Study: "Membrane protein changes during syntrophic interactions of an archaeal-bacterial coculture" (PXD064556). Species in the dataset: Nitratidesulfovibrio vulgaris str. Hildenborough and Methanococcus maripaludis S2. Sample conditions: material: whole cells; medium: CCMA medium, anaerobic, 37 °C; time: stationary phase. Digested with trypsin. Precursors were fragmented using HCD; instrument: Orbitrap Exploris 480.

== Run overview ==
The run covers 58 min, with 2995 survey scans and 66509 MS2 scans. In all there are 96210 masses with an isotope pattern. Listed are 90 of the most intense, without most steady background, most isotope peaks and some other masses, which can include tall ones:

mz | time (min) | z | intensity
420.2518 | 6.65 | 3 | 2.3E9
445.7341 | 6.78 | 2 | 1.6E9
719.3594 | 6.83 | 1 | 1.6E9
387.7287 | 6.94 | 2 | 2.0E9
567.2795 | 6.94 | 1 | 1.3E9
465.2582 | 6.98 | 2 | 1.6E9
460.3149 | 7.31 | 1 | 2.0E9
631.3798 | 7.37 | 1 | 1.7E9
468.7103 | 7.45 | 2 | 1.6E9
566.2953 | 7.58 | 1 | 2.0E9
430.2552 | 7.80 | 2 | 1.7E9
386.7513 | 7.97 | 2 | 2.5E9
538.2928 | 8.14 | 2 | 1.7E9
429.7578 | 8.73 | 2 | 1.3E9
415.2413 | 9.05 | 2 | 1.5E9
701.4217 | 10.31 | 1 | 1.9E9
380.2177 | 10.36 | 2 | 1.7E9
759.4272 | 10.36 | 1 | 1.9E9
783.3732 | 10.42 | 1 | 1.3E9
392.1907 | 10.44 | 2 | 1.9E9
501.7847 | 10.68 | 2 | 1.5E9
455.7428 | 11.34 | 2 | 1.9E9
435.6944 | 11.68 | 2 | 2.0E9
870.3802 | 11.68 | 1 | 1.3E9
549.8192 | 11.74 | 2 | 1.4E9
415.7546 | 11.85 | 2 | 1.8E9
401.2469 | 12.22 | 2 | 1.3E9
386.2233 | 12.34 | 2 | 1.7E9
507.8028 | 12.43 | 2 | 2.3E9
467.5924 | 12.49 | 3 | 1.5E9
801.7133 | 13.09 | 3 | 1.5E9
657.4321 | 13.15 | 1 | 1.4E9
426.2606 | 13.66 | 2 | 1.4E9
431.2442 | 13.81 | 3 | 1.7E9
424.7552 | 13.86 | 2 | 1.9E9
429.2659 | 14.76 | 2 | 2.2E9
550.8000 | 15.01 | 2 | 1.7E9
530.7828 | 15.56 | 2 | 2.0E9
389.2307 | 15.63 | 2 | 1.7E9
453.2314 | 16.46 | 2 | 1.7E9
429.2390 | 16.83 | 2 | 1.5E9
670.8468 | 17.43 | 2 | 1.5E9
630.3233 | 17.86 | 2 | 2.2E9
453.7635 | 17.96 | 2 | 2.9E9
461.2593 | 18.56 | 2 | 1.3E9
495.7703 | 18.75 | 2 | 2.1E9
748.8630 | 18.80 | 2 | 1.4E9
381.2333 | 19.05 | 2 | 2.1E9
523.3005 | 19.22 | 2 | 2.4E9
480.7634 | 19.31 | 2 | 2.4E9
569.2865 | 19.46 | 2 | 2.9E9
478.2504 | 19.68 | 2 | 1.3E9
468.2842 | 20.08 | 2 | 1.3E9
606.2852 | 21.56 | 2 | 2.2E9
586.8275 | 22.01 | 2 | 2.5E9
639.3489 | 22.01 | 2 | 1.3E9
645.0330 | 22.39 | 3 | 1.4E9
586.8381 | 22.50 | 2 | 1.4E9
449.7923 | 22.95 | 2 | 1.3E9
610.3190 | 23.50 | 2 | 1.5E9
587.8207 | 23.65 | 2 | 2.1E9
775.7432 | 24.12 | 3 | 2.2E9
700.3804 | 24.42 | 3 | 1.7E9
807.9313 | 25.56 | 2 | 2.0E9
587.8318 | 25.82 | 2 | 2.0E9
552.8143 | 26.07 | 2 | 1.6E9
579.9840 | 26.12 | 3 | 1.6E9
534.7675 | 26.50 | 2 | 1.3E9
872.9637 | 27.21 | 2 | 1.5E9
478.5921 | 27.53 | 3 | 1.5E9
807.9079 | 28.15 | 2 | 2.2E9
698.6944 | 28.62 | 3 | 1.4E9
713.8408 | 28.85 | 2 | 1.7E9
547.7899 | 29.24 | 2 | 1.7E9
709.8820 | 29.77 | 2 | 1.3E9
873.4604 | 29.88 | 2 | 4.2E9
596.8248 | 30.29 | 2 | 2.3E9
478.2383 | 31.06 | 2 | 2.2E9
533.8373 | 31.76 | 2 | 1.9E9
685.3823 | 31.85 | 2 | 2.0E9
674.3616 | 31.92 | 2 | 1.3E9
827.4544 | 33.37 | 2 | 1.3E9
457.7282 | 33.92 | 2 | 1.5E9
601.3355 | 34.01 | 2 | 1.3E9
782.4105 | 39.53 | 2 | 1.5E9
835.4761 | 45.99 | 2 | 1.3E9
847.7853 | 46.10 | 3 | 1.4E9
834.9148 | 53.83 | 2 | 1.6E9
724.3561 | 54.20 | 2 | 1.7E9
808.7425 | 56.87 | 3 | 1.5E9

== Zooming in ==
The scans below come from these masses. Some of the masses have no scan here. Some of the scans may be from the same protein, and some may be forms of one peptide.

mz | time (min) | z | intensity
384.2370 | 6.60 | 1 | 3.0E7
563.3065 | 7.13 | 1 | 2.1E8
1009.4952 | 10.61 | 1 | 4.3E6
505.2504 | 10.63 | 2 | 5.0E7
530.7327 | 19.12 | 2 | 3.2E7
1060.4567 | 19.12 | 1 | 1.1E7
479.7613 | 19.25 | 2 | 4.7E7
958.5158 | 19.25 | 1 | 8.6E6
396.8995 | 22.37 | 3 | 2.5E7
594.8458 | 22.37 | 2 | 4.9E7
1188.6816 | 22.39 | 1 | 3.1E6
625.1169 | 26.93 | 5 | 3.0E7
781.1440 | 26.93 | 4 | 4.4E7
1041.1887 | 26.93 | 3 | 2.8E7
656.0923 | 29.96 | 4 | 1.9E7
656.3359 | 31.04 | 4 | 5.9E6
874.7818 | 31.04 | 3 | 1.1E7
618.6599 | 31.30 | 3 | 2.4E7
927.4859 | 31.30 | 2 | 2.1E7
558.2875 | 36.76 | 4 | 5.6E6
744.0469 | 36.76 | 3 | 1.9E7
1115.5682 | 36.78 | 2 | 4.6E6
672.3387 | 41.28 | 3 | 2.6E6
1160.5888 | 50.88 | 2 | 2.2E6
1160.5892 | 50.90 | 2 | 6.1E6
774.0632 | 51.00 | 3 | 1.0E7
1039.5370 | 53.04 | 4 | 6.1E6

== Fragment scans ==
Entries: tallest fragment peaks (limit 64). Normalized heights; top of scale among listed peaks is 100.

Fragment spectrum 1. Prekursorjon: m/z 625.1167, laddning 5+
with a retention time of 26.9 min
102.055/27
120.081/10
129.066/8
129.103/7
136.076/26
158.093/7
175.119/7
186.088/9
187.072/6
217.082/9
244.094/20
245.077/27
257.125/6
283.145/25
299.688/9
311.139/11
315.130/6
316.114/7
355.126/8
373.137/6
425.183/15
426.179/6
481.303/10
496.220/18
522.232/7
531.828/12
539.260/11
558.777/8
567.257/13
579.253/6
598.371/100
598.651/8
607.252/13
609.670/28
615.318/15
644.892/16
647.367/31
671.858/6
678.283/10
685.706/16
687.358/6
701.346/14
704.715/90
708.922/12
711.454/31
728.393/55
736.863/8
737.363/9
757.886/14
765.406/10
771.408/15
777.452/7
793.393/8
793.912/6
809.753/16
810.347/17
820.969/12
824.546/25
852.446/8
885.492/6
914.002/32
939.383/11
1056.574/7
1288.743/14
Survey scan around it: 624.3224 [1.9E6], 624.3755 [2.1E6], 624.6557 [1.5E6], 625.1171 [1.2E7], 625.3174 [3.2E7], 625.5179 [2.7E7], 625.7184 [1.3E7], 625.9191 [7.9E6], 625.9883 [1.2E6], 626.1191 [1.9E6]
Likeliest peptide: YFNAAGADEAGDIGESHKPETHLIPNVLR (confidence 99%)
Protein: UDP-glucose 4-epimerase (galE, Q72CC3, Nitratidesulfovibrio vulgaris)
Fragment assignments: {"102.055": "Imm-E", "120.081": "Imm-F", "129.066": "AG internal", "136.076": "Imm-Y", "158.093": "y1-NH3+", "175.119": "y1+", "186.088": "NA internal", "187.072": "AD internal", "217.082": "ES internal", "244.094": "GAD internal", "245.077": "DE internal", "257.125": "NAA internal", "283.145": "a2+", "299.688": "y5++", "311.139": "b2+", "315.130": "AGAD internal", "316.114": "ADE internal", "373.137": "GADE internal", "425.183": "b3+", "481.303": "y8++", "496.220": "b4+", "531.828": "y9++", "539.260": "a5+", "567.257": "b5+", "598.371": "y5+", "607.252": "b6-NH3+", "609.670": "y16+++", "647.367": "y17+++", "678.283": "b7-NH3+", "685.706": "y18+++", "704.715": "y19+++", "708.922": "y12++", "711.454": "y6+", "728.393": "y20+++", "771.408": "y21+++", "777.452": "y13++", "809.753": "y22+++", "810.347": "b8+", "820.969": "y14++", "824.546": "y7+", "852.446": "y24+++", "885.492": "y15++", "914.002": "y16++", "939.383": "b9+", "1056.574": "y19++", "1288.743": "y11+"}

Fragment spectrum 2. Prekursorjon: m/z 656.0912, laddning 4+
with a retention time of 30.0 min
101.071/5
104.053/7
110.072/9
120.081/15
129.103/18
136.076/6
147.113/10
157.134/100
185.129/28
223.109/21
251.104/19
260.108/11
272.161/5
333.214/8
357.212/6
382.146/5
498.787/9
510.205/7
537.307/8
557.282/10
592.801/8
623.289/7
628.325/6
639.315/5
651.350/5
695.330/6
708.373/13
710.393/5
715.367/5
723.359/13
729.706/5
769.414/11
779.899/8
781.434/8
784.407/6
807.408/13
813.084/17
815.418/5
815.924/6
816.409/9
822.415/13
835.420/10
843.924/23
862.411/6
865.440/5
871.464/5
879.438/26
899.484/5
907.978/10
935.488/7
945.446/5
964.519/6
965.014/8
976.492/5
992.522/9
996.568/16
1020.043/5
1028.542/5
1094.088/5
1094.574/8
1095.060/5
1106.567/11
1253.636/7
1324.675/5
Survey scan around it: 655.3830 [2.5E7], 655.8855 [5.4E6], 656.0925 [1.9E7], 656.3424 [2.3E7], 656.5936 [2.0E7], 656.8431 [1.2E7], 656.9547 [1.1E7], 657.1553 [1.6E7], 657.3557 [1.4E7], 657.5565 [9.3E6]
Likeliest peptide: ALSYMQLKPGAHAFNLGNGNGFSVK (confidence 99%)
Protein: UDP-glucose 4-epimerase (galE, Q72CC3, Nitratidesulfovibrio vulgaris)
Fragment assignments: {"101.071": "Imm-Q", "104.053": "Imm-M", "110.072": "Imm-H", "120.081": "Imm-F", "129.103": "y1-H2O+", "136.076": "Imm-Y", "147.113": "y1+", "157.134": "a2+", "185.129": "b2+", "223.109": "SY-CO internal", "251.104": "SY internal", "260.108": "MQ internal", "272.161": "b3+", "333.214": "y3+", "382.146": "SYM internal", "510.205": "SYMQ internal", "537.307": "y5+", "651.350": "y6+", "708.373": "y7+", "729.706": "y21+++", "807.408": "b7+", "813.084": "y23+++", "815.418": "b15++", "815.924": "b15++ M+1", "822.415": "y8+", "835.420": "y17-NH3++", "843.924": "y17++", "862.411": "y9-NH3+", "879.438": "y9+", "907.978": "y18++", "964.519": "y19++", "965.014": "y19++ M+1", "992.522": "y10+", "1020.043": "y20-NH3++", "1028.542": "y20++", "1106.567": "y11+", "1253.636": "y12+", "1324.675": "y13+"}

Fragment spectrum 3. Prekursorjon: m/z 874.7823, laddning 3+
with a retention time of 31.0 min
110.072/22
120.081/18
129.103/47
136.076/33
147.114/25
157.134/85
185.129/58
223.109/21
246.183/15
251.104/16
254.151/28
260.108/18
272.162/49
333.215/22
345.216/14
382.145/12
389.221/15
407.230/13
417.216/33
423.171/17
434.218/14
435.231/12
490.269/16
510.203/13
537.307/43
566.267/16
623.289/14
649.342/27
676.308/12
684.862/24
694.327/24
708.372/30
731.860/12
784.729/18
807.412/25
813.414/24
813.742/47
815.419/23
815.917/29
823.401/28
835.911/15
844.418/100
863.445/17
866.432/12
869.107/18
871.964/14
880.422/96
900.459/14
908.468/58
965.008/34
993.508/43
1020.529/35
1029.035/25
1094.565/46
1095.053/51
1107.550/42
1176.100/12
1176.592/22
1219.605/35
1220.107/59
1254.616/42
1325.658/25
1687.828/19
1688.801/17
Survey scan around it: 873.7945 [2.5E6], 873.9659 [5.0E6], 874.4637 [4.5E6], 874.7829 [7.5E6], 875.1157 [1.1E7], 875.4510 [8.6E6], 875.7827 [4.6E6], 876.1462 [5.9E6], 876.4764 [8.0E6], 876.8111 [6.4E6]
Against scan 2, this peptide measures about 0.99 Da heavier. Recurring here: that scan's b2+, b3+, b7+, b15++, y1+, y3+, y5+ and y7+. Moved by the same mass: scan 2's y8+ to 823.401, y9+ to 880.422, y10+ to 993.508, y11+ to 1107.550, y12+ to 1254.616.
Likeliest peptide: ALSYMQLKPGAHAFNLGN(+0.98)GNGFSVK (confidence 85%) / ALSYMQLKPGAHAFNLGNGN(+0.98)GFSVK (confidence 10%)
Protein: UDP-glucose 4-epimerase (galE, Q72CC3, Nitratidesulfovibrio vulgaris)
Fragment assignments under the best match: {"110.072": "Imm-H", "120.081": "Imm-F", "129.103": "y1-H2O+", "136.076": "Imm-Y", "147.114": "y1+", "157.134": "a2+", "185.129": "b2+", "223.109": "SY-CO internal", "246.183": "y2+", "251.104": "SY internal", "254.151": "b3-H2O+", "260.108": "MQ internal", "272.162": "b3+", "333.215": "y3+", "382.145": "SYM internal", "407.230": "a4+", "417.216": "b4-H2O+", "423.171": "YMQ internal", "434.218": "PGAHA internal", "435.231": "b4+", "510.203": "SYMQ internal", "537.307": "y5+", "566.267": "b5+", "649.342": "b12++", "684.862": "b13++", "694.327": "b6+", "708.372": "y7+", "731.860": "y14++", "807.412": "b7+", "815.419": "b15++", "815.917": "b15++ M+1", "823.401": "y8+", "835.911": "y17-NH3++", "844.418": "y17++", "863.445": "b16-NH3++", "869.107": "prec-NH3+++", "871.964": "b16++", "880.422": "y9+", "908.468": "y18++", "965.008": "y19++", "993.508": "y10+", "1020.529": "y20-NH3++", "1029.035": "y20++", "1094.565": "y21++", "1107.550": "y11+", "1176.100": "y22++", "1176.592": "y22++ M+1", "1219.605": "y23++", "1220.107": "y23++ M+1", "1254.616": "y12+", "1325.658": "y13+", "1687.828": "y17+"}

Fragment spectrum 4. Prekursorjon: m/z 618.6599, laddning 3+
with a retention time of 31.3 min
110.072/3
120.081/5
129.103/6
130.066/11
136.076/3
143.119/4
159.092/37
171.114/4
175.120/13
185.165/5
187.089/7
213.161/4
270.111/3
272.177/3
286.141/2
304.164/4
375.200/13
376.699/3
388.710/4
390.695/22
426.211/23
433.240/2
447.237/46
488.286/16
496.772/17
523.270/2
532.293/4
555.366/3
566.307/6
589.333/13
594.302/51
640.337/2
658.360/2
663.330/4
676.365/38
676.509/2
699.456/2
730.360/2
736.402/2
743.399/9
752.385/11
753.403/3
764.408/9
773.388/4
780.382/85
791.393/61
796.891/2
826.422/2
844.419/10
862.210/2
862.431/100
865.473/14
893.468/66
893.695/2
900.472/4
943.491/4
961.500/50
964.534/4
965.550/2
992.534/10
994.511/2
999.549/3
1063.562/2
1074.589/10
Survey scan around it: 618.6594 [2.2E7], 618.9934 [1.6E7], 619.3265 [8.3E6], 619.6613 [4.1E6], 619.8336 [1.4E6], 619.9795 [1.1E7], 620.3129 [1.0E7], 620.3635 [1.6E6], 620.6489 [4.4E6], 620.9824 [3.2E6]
Likeliest peptide: RPGDPAWLVADSTLAER (confidence 99%)
Protein: UDP-glucose 4-epimerase (galE, Q72CC3, Nitratidesulfovibrio vulgaris)
Fragment assignments: {"143.119": "VA-CO internal", "159.092": "Imm-W", "171.114": "VA internal", "175.120": "y1+", "185.165": "LV-CO internal", "213.161": "LV internal", "270.111": "PGD internal", "286.141": "VAD internal", "304.164": "y2+", "375.200": "y3+", "390.695": "b7++", "426.211": "b4+", "447.237": "b8++", "488.286": "y4+", "496.772": "b9++", "523.270": "b5+", "532.293": "b10++", "566.307": "a6+", "589.333": "y5+", "594.302": "b6+", "658.360": "y6-H2O+", "676.365": "y6+", "752.385": "a7+", "773.388": "y7-H2O+", "780.382": "b7+", "791.393": "y7+", "844.419": "y8-H2O+", "862.431": "y8+", "865.473": "a8+", "893.468": "b8+", "943.491": "y9-H2O+", "961.500": "y9+", "964.534": "a9+", "992.534": "b9+", "1074.589": "y10+"}

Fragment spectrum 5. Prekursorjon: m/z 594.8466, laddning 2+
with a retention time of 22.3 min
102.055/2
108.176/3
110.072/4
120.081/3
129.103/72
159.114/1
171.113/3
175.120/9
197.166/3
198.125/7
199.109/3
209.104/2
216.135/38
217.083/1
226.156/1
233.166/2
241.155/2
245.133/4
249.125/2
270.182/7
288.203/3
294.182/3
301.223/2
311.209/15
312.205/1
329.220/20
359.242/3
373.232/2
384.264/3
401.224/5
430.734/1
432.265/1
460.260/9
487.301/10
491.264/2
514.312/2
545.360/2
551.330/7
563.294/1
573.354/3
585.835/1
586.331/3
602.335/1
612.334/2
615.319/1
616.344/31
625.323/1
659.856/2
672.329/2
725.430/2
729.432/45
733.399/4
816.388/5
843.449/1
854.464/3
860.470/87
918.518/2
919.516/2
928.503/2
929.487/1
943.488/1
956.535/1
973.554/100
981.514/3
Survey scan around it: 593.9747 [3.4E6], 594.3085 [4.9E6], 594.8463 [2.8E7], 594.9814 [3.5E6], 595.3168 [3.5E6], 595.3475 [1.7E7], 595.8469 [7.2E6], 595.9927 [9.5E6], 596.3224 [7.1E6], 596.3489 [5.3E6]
Likeliest peptide: SKLMIEQALR (confidence 99%)
Protein: UDP-glucose 4-epimerase (galE, Q72CC3, Nitratidesulfovibrio vulgaris)
Fragment assignments: {"102.055": "Imm-E", "175.120": "y1+", "198.125": "b2-H2O+", "199.109": "b2-NH3+", "216.135": "b2+", "245.133": "LM internal", "288.203": "y2+", "301.223": "a3+", "311.209": "b3-H2O+", "329.220": "b3+", "359.242": "y3+", "430.734": "y7++", "432.265": "a4+", "460.260": "b4+", "487.301": "y4+", "551.330": "y9++", "585.835": "prec-H2O++", "586.331": "prec-NH3++", "616.344": "y5+", "729.432": "y6+", "843.449": "y7-NH3+", "860.470": "y7+", "956.535": "y8-NH3+", "973.554": "y8+"}

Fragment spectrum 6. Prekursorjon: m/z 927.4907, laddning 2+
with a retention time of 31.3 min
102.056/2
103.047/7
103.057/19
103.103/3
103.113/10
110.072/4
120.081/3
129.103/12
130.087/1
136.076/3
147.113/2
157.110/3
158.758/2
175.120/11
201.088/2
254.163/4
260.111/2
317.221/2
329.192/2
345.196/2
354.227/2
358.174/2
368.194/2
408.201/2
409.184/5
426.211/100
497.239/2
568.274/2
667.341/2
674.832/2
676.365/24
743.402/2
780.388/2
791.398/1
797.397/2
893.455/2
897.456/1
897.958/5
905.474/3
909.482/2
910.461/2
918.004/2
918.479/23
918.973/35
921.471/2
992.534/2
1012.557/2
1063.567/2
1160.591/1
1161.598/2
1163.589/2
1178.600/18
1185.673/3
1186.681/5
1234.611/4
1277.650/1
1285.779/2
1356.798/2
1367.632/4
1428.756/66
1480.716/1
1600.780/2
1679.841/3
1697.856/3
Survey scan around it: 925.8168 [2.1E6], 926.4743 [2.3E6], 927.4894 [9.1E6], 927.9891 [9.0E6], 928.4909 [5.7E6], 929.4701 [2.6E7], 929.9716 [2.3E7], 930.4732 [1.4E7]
Same neutral mass as scan 4, at another charge and at about the same time. Shared peaks include scan 4's b4+, b7+, b9+, y1+, y6+ and y7+.
Likeliest peptide: RPGDPAWLVADSTLAER (confidence 90%)
Protein: UDP-glucose 4-epimerase (galE, Q72CC3, Nitratidesulfovibrio vulgaris)
Fragment assignments: {"102.056": "Imm-E", "157.110": "y1-H2O+", "175.120": "y1+", "201.088": "AE internal", "254.163": "b2+", "358.174": "y3-NH3+", "408.201": "b4-H2O+", "409.184": "b4-NH3+", "426.211": "b4+", "674.832": "b13-H2O++", "676.365": "y6+", "780.388": "b7+", "791.398": "y7+", "918.479": "prec-H2O++", "918.973": "prec-NH3++", "992.534": "b9+", "1063.567": "b10+", "1160.591": "b11-H2O+", "1161.598": "b11-H2O+ M+1", "1178.600": "b11+", "1428.756": "y13+", "1679.841": "b16+", "1697.856": "y16+"}

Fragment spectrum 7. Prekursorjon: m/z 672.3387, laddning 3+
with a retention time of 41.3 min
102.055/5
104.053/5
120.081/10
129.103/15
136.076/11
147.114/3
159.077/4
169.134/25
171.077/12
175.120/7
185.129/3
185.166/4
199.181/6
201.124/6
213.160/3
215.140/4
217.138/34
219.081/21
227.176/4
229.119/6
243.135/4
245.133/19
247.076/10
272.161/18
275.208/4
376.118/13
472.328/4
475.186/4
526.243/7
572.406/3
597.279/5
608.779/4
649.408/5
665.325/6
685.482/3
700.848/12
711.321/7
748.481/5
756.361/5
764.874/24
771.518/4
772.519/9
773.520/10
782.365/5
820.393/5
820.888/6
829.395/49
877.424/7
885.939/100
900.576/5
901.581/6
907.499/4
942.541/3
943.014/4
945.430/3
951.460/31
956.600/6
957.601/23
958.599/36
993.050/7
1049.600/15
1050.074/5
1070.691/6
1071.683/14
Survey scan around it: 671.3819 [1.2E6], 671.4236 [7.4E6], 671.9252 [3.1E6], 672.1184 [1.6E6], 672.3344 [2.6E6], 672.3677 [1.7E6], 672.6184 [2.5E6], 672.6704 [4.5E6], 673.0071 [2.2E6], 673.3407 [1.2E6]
Likeliest peptide: LMIEQALRDYANAYGMR (confidence 99%)
Protein: UDP-glucose 4-epimerase (galE, Q72CC3, Nitratidesulfovibrio vulgaris)
Fragment assignments: {"102.055": "Imm-E", "104.053": "Imm-M", "136.076": "Imm-Y", "175.120": "y1+", "185.129": "AL internal", "215.140": "IE-CO internal", "217.138": "a2+", "243.135": "IE internal", "245.133": "b2+", "526.243": "y4+", "597.279": "y5+", "608.779": "y10++", "665.325": "y11++", "700.848": "y12++", "711.321": "y6+", "756.361": "y13-NH3++", "764.874": "y13++", "782.365": "y7+", "820.393": "y14-H2O++", "820.888": "y14-NH3++", "829.395": "y14++", "877.424": "y15-NH3++", "885.939": "y15++", "945.430": "y8+", "951.460": "y16++"}
Another precursor seems to contribute: DMEVLLTAIKHDNGVSDVVNFIKK, charge 4, m/z 672.12; its peaks: y1+ 147.114, b2+ 247.076, y2+ 275.208, b3+ 376.118, b4+ 475.186, y5+ 649.408, y6+ 748.481, y9+ 1049.600

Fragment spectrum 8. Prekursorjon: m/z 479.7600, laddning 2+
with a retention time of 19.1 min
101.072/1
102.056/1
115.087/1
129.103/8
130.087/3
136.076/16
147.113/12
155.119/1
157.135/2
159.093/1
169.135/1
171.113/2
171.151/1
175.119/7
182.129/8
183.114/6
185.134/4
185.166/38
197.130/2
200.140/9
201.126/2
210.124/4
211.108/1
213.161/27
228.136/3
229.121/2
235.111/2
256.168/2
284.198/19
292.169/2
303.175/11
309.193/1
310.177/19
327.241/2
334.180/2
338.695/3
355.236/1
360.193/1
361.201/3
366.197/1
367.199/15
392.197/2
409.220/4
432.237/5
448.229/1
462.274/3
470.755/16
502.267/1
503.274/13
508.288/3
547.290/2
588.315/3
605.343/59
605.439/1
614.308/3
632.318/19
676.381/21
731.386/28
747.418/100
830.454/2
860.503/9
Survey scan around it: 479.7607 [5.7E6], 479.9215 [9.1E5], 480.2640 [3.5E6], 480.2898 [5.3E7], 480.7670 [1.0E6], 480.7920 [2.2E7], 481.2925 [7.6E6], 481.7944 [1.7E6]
Likeliest peptide: QVVEAAWR (confidence 99%)
Protein: UDP-glucose 4-epimerase (galE, Q72CC3, Nitratidesulfovibrio vulgaris)
Fragment assignments: {"101.072": "a1+", "102.056": "Imm-E", "159.093": "Imm-W", "175.119": "y1+", "200.140": "a2+", "210.124": "b2-H2O+", "211.108": "b2-NH3+", "228.136": "b2+", "309.193": "b3-H2O+", "310.177": "b3-NH3+", "361.201": "y2+", "366.197": "y6++", "432.237": "y3+", "470.755": "prec-H2O++", "503.274": "y4+", "614.308": "y5-H2O+", "632.318": "y5+", "731.386": "y6+", "830.454": "y7+"}
Another precursor seems to contribute: VLAAPVYAR, charge 2, m/z 480.29; its peaks: b2+ 213.161, b3+ 284.198, b4+ 355.236, y3+ 409.220, y4+ 508.288, y5+ 605.343, y6+ 676.381, y7+ 747.418, y8+ 860.503

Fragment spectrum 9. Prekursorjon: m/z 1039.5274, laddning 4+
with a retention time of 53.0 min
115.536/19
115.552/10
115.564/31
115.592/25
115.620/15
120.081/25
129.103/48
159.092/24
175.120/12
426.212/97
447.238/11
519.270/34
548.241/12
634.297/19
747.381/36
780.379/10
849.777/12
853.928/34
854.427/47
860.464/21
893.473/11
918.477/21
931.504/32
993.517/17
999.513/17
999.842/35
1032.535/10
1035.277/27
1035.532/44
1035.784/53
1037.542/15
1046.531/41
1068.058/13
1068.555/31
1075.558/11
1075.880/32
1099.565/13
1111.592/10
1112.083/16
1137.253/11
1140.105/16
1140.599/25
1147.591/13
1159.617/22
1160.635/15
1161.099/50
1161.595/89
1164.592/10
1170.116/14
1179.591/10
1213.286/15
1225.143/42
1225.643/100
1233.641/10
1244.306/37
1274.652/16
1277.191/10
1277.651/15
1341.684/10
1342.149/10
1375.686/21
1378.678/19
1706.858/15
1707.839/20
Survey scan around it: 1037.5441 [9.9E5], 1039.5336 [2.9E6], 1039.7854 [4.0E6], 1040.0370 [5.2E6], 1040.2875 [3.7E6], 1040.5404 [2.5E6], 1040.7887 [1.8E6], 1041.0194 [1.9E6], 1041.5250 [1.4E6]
Compared with scan 6, this peptide measures about 2301.11 Da heavier. Shared peaks include that scan's b4+, b7+ and y1+.
Likeliest peptide: RPGDPAWLVADSTLAERELGWKPSFTDIDAIIDSAWR (confidence 90%)
Protein: UDP-glucose 4-epimerase (galE, Q72CC3, Nitratidesulfovibrio vulgaris)
Fragment assignments: {"120.081": "Imm-F", "159.092": "Imm-W", "175.120": "y1+", "426.212": "b4+", "447.238": "b8++", "519.270": "y4+", "548.241": "PSFTD internal", "634.297": "y5+", "747.381": "y6+", "780.379": "b7+", "853.928": "y15++", "854.427": "y15++ M+1", "860.464": "y7+", "893.473": "b8+", "918.477": "b17++", "931.504": "y8+", "999.513": "b27+++", "999.842": "b27+++ M+1", "1035.277": "prec-NH3++++", "1035.532": "prec-NH3++++ M+1", "1035.784": "prec-NH3++++ M+2", "1046.531": "y9+", "1068.058": "b20++", "1068.555": "b20++ M+1", "1075.558": "b29+++", "1159.617": "y10+", "1161.099": "b21++", "1161.595": "b21++ M+1", "1225.143": "b22++", "1225.643": "b22++ M+1", "1274.652": "y11+", "1375.686": "y12+", "1706.858": "y15+"}

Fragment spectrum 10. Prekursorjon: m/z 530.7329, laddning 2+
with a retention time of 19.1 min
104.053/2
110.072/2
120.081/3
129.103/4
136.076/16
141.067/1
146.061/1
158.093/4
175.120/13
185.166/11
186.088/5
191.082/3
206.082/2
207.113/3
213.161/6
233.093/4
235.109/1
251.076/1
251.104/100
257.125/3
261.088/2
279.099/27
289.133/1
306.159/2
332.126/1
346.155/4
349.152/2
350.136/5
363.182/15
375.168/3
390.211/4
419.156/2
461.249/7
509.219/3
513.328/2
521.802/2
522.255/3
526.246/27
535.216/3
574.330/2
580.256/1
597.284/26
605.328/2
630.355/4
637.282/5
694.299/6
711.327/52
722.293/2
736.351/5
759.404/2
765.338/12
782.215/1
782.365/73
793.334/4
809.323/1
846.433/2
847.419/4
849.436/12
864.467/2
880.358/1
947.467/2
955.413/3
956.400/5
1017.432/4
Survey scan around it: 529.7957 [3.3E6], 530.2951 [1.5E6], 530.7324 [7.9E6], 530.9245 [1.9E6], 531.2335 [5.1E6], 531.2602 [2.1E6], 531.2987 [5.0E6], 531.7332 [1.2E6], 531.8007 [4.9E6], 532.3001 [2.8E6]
Compared with scan 7, the neutral mass is about 954.54 Da lighter. The peaks in common include scan 7's y1+, y4+, y5+, y6+ and y7+.
Likeliest peptide: DYANAYGMR (confidence 99%)
Protein: UDP-glucose 4-epimerase (galE, Q72CC3, Nitratidesulfovibrio vulgaris)
Fragment assignments: {"104.053": "Imm-M", "136.076": "Imm-Y", "158.093": "y1-NH3+", "175.120": "y1+", "186.088": "AN internal", "207.113": "YA-CO internal", "235.109": "YA internal", "251.104": "a2+", "257.125": "ANA internal", "261.088": "b2-H2O+", "279.099": "b2+", "289.133": "y2-NH3+", "306.159": "y2+", "332.126": "b3-H2O+", "346.155": "y3-NH3+", "349.152": "YAN internal", "350.136": "b3+", "363.182": "y3+", "509.219": "y4-NH3+", "526.246": "y4+", "535.216": "b5+", "580.256": "y5-NH3+", "597.284": "y5+", "694.299": "y6-NH3+", "711.327": "y6+", "765.338": "y7-NH3+", "782.365": "y7+"}
Another precursor seems to contribute: TSVDHGTGFDIAGTGR, charge 3, m/z 530.92; its peaks: y4+ 390.211, y5+ 461.249, y6+ 574.330, b10+ 1017.432

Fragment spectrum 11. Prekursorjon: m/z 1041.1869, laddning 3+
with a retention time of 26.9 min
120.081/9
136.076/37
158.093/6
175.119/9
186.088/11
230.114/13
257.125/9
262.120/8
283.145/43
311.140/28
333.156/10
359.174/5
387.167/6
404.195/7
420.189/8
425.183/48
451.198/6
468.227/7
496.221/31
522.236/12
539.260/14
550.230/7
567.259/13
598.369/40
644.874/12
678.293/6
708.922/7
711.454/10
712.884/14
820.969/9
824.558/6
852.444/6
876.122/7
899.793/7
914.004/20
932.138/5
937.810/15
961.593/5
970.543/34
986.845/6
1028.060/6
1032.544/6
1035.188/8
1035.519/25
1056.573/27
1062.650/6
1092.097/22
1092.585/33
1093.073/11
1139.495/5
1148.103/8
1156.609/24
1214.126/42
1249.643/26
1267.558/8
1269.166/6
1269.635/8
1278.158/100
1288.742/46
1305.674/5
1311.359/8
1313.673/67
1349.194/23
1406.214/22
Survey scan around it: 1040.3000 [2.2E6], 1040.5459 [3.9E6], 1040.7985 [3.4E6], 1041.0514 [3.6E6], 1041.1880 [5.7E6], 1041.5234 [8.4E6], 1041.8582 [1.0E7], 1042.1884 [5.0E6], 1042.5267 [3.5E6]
Same neutral mass as scan 1, in a different charge state and at about the same time. Recurring here: scan 1's y1+, y5+, y6+, y11+, y12++, y14++, y16++ and y19++.
Likeliest peptide: YFNAAGADEAGDIGESHKPETHLIPNVLR (confidence 99%)
Protein: UDP-glucose 4-epimerase (galE, Q72CC3, Nitratidesulfovibrio vulgaris)
Fragment assignments: {"120.081": "Imm-F", "136.076": "Imm-Y", "158.093": "y1-NH3+", "175.119": "y1+", "186.088": "NA internal", "257.125": "NAA internal", "262.120": "FN internal", "283.145": "a2+", "311.140": "b2+", "333.156": "FNA internal", "404.195": "FNAA internal", "425.183": "b3+", "468.227": "a4+", "496.221": "b4+", "539.260": "a5+", "550.230": "b5-NH3+", "567.259": "b5+", "598.369": "y5+", "644.874": "y11++", "678.293": "b7-NH3+", "708.922": "y12++", "711.454": "y6+", "820.969": "y14++", "899.793": "y26+++", "914.004": "y16++", "937.810": "y27+++", "961.593": "y8+", "970.543": "y17++", "1028.060": "y18++", "1035.188": "prec-H2O+++", "1035.519": "prec-NH3+++", "1056.573": "y19++", "1062.650": "y9+", "1092.097": "y20++", "1148.103": "y21-NH3++", "1156.609": "y21++", "1214.126": "y22++", "1249.643": "y23++", "1269.635": "y24-NH3++", "1278.158": "y24++", "1288.742": "y11+", "1313.673": "y25++", "1349.194": "y26++", "1406.214": "y27++"}

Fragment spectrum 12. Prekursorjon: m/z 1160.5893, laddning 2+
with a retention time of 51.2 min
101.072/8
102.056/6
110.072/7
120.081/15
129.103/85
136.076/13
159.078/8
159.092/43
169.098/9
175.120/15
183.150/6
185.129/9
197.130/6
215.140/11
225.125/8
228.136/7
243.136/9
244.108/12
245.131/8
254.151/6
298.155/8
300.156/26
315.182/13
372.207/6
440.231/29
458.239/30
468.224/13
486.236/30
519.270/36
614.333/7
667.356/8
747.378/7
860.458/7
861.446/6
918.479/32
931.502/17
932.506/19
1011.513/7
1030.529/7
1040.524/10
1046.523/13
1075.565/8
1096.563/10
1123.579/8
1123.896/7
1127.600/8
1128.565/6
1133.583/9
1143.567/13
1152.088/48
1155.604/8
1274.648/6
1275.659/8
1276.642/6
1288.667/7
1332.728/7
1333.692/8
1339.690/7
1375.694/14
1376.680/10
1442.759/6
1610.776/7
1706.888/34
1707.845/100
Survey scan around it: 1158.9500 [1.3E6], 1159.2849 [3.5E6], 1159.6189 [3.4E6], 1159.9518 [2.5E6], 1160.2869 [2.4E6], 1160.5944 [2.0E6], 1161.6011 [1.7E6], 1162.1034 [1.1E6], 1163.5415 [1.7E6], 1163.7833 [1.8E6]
Compared with scan 9, this peptide measures about 1834.92 Da lighter. The peaks in common include scan 9's y1+, y4+, y6+, y7+, y8+ and y12+.
Likeliest peptide: ELGWKPSFTDIDAIIDSAWR (confidence 99%)
Protein: UDP-glucose 4-epimerase (galE, Q72CC3, Nitratidesulfovibrio vulgaris)
Fragment assignments: {"102.056": "a1+", "120.081": "Imm-F", "159.092": "Imm-W", "175.120": "y1+", "215.140": "a2+", "225.125": "b2-H2O+", "243.136": "b2+", "300.156": "b3+", "372.207": "GWK internal", "458.239": "a4+", "468.224": "b4-H2O+", "486.236": "b4+", "519.270": "y4+", "614.333": "b5+", "747.378": "y6+", "860.458": "y7+", "931.502": "y8+", "932.506": "y8+ M+1", "1030.529": "y18-H2O++", "1046.523": "b9+", "1143.567": "b10-H2O+", "1152.088": "prec-NH3++", "1274.648": "b11+", "1275.659": "b11+ M+1", "1375.694": "y12+"}

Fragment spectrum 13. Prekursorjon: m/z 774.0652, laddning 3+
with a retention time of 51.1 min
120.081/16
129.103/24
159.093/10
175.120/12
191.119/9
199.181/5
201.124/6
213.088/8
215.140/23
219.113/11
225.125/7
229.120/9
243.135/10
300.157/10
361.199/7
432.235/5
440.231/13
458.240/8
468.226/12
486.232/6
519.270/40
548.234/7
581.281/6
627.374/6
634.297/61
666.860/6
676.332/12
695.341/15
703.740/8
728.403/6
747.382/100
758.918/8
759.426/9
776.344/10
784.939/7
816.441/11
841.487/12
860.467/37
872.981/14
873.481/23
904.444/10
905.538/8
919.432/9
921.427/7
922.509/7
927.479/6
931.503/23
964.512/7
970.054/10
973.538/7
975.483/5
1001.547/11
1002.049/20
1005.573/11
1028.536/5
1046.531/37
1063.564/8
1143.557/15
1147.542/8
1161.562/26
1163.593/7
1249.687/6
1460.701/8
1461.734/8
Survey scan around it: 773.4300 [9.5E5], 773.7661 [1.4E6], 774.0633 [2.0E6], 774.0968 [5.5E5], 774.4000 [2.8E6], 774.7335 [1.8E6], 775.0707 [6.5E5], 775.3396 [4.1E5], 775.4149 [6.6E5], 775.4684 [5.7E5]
Same neutral mass as scan 12, at another charge and at about the same time. Shared peaks include scan 12's b3+, b4+, b9+, y1+, y4+, y6+, y7+ and y8+.
Likeliest peptide: ELGWKPSFTDIDAIIDSAWR (confidence 99%)
Protein: UDP-glucose 4-epimerase (galE, Q72CC3, Nitratidesulfovibrio vulgaris)
Fragment assignments: {"120.081": "Imm-F", "159.093": "Imm-W", "175.120": "y1+", "201.124": "DI-CO internal", "215.140": "a2+", "225.125": "b2-H2O+", "229.120": "DI internal", "243.135": "b2+", "300.157": "b3+", "361.199": "y2+", "432.235": "y3+", "458.240": "a4+", "468.226": "b4-H2O+", "486.232": "b4+", "519.270": "y4+", "548.234": "PSFTD internal", "581.281": "b10++", "634.297": "y5+", "695.341": "b12++", "747.382": "y6+", "860.467": "y7+", "927.479": "b8-H2O+", "931.503": "y8+", "1046.531": "b9+", "1143.557": "b10-H2O+", "1161.562": "b10+", "1460.701": "b13+"}

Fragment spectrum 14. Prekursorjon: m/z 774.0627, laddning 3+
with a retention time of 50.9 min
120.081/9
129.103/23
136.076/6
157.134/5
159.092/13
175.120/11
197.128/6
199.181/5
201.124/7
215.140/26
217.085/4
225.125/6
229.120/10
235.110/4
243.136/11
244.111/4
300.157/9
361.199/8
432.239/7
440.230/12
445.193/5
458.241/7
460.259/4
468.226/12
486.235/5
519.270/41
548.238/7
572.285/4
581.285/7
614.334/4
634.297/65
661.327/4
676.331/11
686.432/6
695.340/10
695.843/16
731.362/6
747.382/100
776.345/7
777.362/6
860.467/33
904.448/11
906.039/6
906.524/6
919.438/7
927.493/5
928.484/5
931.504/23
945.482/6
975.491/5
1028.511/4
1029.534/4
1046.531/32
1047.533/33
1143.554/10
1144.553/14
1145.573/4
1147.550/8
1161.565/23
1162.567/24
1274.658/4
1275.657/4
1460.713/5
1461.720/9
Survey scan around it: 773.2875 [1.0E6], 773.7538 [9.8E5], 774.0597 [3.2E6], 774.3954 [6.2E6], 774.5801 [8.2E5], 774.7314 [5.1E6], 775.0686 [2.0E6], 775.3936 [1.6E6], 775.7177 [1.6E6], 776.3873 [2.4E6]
The same neutral mass as scan 12, in a different charge state and at about the same time. The peaks in common include that scan's b5+, b9+, b11+, y1+, y4+, y6+, y7+ and y8+.
Likeliest peptide: ELGWKPSFTDIDAIIDSAWR (confidence 99%)
Protein: UDP-glucose 4-epimerase (galE, Q72CC3, Nitratidesulfovibrio vulgaris)
Fragment assignments: {"120.081": "Imm-F", "159.092": "Imm-W", "175.120": "y1+", "201.124": "DI-CO internal", "215.140": "a2+", "217.085": "TD internal", "225.125": "b2-H2O+", "229.120": "DI internal", "235.110": "SF internal", "243.136": "b2+", "244.111": "GW internal", "300.157": "b3+", "361.199": "y2+", "432.239": "y3+", "445.193": "TDID internal", "458.241": "a4+", "460.259": "KPSF internal", "468.226": "b4-H2O+", "486.235": "b4+", "519.270": "y4+", "548.238": "PSFTD internal", "572.285": "b10-H2O++", "581.285": "b10++", "614.334": "b5+", "634.297": "y5+", "661.327": "PSFTDI internal", "695.340": "b12++", "695.843": "b12++ M+1", "747.382": "y6+", "860.467": "y7+", "931.504": "y8+", "945.482": "b8+", "1046.531": "b9+", "1047.533": "b9+ M+1", "1143.554": "b10-H2O+", "1144.553": "b10-H2O+ M+1", "1161.565": "b10+", "1162.567": "b10+ M+1", "1274.658": "b11+", "1275.657": "b11+ M+1", "1460.713": "b13+"}

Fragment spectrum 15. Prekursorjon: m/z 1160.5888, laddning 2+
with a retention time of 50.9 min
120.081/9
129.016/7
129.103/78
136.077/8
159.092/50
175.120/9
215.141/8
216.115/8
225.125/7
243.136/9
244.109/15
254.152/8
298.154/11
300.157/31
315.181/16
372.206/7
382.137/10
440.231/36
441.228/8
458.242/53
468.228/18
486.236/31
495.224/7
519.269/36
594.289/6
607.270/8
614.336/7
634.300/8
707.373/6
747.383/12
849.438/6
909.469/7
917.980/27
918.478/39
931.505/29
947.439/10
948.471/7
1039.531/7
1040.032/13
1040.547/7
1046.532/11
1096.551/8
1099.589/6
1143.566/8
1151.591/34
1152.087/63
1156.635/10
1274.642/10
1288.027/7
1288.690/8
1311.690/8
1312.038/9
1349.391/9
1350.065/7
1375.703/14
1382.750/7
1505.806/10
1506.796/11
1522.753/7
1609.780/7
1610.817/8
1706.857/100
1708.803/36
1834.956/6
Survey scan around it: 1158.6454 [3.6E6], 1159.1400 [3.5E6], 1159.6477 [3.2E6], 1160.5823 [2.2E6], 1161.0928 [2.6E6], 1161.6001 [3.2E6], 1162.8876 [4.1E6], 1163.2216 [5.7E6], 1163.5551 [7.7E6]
Same precursor as scan 12 and at about the same time. Shared peaks include that scan's b5+, b9+, b11+, y1+, y4+, y6+, y8+ and y12+.
Likeliest peptide: ELGWKPSFTDIDAIIDSAWR (confidence 99%)
Protein: UDP-glucose 4-epimerase (galE, Q72CC3, Nitratidesulfovibrio vulgaris)
Fragment assignments: {"120.081": "Imm-F", "159.092": "Imm-W", "175.120": "y1+", "215.141": "a2+", "216.115": "GW-CO internal", "225.125": "b2-H2O+", "243.136": "b2+", "244.109": "GW internal", "300.157": "b3+", "315.181": "WK internal", "372.206": "GWK internal", "458.242": "a4+", "468.228": "b4-H2O+", "486.236": "b4+", "519.269": "y4+", "614.336": "b5+", "634.300": "y5+", "747.383": "y6+", "909.469": "y16-NH3++", "917.980": "y16++", "918.478": "y16++ M+1", "931.505": "y8+", "1039.531": "y18++", "1040.032": "y18++ M+1", "1046.532": "b9+", "1143.566": "b10-H2O+", "1151.591": "prec-H2O++", "1152.087": "prec-NH3++", "1274.642": "b11+", "1375.703": "y12+", "1522.753": "y13+", "1609.780": "y14+", "1706.857": "y15+", "1834.956": "y16+"}

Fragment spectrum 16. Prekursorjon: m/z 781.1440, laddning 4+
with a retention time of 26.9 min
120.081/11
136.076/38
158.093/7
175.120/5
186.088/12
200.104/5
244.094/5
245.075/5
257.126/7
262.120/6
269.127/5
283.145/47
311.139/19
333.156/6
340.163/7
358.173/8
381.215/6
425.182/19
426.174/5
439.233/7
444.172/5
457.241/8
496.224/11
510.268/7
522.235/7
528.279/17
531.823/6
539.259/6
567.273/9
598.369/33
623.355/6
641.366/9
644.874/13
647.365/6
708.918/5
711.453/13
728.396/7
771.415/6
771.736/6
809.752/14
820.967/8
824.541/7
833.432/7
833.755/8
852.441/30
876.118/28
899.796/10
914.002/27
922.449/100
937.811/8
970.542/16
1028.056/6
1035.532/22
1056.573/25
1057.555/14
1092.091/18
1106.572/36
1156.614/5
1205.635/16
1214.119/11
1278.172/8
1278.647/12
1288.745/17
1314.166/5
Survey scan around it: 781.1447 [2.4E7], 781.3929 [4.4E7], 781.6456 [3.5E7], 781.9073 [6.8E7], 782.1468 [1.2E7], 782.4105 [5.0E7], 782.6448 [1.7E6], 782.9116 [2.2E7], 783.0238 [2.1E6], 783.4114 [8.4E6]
The same neutral mass as scan 1, at another charge and at about the same time. The peaks in common include that scan's y14++, y16++, y17+++, y19++, y20+++, y21+++, y22+++ and y24+++.
Likeliest peptide: YFNAAGADEAGDIGESHKPETHLIPNVLR (confidence 99%)
Protein: UDP-glucose 4-epimerase (galE, Q72CC3, Nitratidesulfovibrio vulgaris)
Fragment assignments: {"120.081": "Imm-F", "136.076": "Imm-Y", "158.093": "y1-NH3+", "175.120": "y1+", "186.088": "NA internal", "244.094": "GAD internal", "257.126": "NAA internal", "262.120": "FN internal", "283.145": "a2+", "311.139": "b2+", "333.156": "FNA internal", "425.182": "b3+", "496.224": "b4+", "531.823": "y9++", "598.369": "y5+", "644.874": "y11++", "647.365": "y17+++", "708.918": "y12++", "711.453": "y6+", "728.396": "y20+++", "771.415": "y21+++", "809.752": "y22+++", "820.967": "y14++", "824.541": "y7+", "833.432": "y23+++", "852.441": "y24+++", "876.118": "y25+++", "899.796": "y26+++", "914.002": "y16++", "937.811": "y27+++", "970.542": "y17++", "1028.056": "y18++", "1056.573": "y19++", "1092.091": "y20++", "1156.614": "y21++", "1214.119": "y22++", "1278.172": "y24++", "1288.745": "y11+"}
Another precursor seems to contribute: GAASAVAIPMSQGQFK, charge 2, m/z 781.91; its peaks: b3+ 200.104, b5+ 358.173, b6+ 457.241, b7+ 528.279, b8+ 641.366, y8+ 922.449, y9+ 1035.532, y10+ 1106.572, y11+ 1205.635

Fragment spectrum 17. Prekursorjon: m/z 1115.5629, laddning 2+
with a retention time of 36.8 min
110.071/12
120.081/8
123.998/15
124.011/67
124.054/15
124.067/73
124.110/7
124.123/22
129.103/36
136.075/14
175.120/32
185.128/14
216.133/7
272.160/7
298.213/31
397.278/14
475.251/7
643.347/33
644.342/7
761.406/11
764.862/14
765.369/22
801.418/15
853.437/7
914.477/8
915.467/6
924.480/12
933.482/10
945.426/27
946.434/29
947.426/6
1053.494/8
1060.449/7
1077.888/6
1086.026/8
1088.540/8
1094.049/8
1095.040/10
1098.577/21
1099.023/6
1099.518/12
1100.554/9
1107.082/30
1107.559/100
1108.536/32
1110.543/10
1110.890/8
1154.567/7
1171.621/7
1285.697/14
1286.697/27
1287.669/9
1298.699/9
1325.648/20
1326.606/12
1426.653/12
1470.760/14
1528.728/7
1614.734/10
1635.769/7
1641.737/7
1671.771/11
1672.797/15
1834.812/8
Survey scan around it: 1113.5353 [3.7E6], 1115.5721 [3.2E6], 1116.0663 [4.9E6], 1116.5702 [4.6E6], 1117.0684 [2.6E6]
Compared with scan 7, the neutral mass is about 215.12 Da heavier. The peaks in common include that scan's y1+, y8+ and y13++.
Likeliest peptide: SKLMIEQALRDYANAYGMR (confidence 90%)
Protein: UDP-glucose 4-epimerase (galE, Q72CC3, Nitratidesulfovibrio vulgaris)
Fragment assignments: {"136.075": "Imm-Y", "175.120": "y1+", "216.133": "b2+", "643.347": "b11++", "764.862": "y13++", "765.369": "y13++ M+1", "945.426": "y8+", "946.434": "y8+ M+1", "1060.449": "y9+", "1285.697": "b11+", "1528.728": "y13+"}
Another precursor seems to contribute: ALIVYGSTTGNTEYTAETIAR, charge 2, m/z 1116.07; its peaks: b2+ 185.128, b3+ 298.213, b4+ 397.278, y8+ 924.480, y10+ 1154.567, y16+ 1671.771

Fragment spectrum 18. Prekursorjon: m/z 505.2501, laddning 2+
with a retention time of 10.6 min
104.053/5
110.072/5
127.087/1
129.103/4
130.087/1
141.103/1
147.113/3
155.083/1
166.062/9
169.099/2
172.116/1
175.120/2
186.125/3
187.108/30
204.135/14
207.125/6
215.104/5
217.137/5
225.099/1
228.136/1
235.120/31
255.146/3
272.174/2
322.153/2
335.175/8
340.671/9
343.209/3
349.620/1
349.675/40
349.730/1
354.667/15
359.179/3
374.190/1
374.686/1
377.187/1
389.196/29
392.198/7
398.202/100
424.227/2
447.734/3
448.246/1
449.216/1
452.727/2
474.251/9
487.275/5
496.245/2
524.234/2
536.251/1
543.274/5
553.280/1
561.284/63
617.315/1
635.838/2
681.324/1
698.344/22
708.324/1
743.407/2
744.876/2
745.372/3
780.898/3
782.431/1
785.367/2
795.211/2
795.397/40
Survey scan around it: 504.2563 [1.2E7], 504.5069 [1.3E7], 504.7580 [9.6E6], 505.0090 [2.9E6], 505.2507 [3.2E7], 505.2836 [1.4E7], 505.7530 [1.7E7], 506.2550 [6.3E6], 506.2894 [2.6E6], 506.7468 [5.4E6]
Likeliest peptide: DVPHSMAPR (confidence 99%)
Protein: UDP-glucose 4-epimerase (galE, Q72CC3, Nitratidesulfovibrio vulgaris)
Fragment assignments: {"104.053": "Imm-M", "110.072": "Imm-H", "141.103": "AP-CO internal", "169.099": "AP internal", "175.120": "y1+", "187.108": "a2+", "207.125": "PH-CO internal", "215.104": "b2+", "225.099": "HS internal", "235.120": "PH internal", "255.146": "y2-NH3+", "272.174": "y2+", "322.153": "PHS internal", "340.671": "y6-H2O++", "343.209": "y3+", "349.675": "y6++", "389.196": "y7-H2O++", "398.202": "y7++", "447.734": "y8++", "449.216": "b4+", "474.251": "y4+", "496.245": "prec-H2O++", "524.234": "PHSMA internal", "536.251": "b5+", "543.274": "y5-H2O+", "561.284": "y5+", "698.344": "y6+", "795.397": "y7+"}

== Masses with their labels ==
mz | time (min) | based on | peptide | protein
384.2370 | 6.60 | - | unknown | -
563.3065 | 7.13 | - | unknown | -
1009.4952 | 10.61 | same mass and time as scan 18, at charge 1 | DVPHSMAPR | galE
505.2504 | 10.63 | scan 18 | DVPHSMAPR | galE
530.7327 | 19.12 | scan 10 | DYANAYGMR | galE
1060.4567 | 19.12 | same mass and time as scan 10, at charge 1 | DYANAYGMR | galE
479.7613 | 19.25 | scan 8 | QVVEAAWR | galE
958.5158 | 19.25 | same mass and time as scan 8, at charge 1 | QVVEAAWR | galE
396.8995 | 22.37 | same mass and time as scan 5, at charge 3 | SKLMIEQALR | galE
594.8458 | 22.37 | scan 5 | SKLMIEQALR | galE
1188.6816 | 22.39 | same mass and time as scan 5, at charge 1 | SKLMIEQALR | galE
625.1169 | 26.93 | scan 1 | YFNAAGADEAGDIGESHKPETHLIPNVLR | galE
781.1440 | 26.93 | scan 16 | YFNAAGADEAGDIGESHKPETHLIPNVLR | galE
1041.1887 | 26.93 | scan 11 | YFNAAGADEAGDIGESHKPETHLIPNVLR | galE
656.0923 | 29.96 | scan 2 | ALSYMQLKPGAHAFNLGNGNGFSVK | galE
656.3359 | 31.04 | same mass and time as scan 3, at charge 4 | ALSYMQLKPGAHAFNLGN(+0.98)GNGFSVK (site uncertain) | galE
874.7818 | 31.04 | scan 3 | ALSYMQLKPGAHAFNLGN(+0.98)GNGFSVK (site uncertain) | galE
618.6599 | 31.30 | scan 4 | RPGDPAWLVADSTLAER | galE
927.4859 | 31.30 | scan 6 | RPGDPAWLVADSTLAER | galE
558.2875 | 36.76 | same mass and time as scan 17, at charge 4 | SKLMIEQALRDYANAYGMR | galE
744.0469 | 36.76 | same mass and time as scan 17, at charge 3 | SKLMIEQALRDYANAYGMR | galE
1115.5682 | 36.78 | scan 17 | SKLMIEQALRDYANAYGMR | galE
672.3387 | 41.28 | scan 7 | LMIEQALRDYANAYGMR | galE
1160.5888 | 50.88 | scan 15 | ELGWKPSFTDIDAIIDSAWR | galE
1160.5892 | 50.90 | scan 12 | ELGWKPSFTDIDAIIDSAWR | galE
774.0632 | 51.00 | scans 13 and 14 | ELGWKPSFTDIDAIIDSAWR | galE
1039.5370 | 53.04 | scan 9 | RPGDPAWLVADSTLAERELGWKPSFTDIDAIIDSAWR | galE

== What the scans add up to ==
- Scans 1, 2, 3, 4, 5, 6, 7, 8, 9, 10, 11, 12, 13, 14, 15, 16, 17 and 18: 11 peptides of UDP-glucose 4-epimerase (galE, Q72CC3, Nitratidesulfovibrio vulgaris). These scans cover residues 150-168, 174-202, 242-274 and 279-324 of its 331 residues.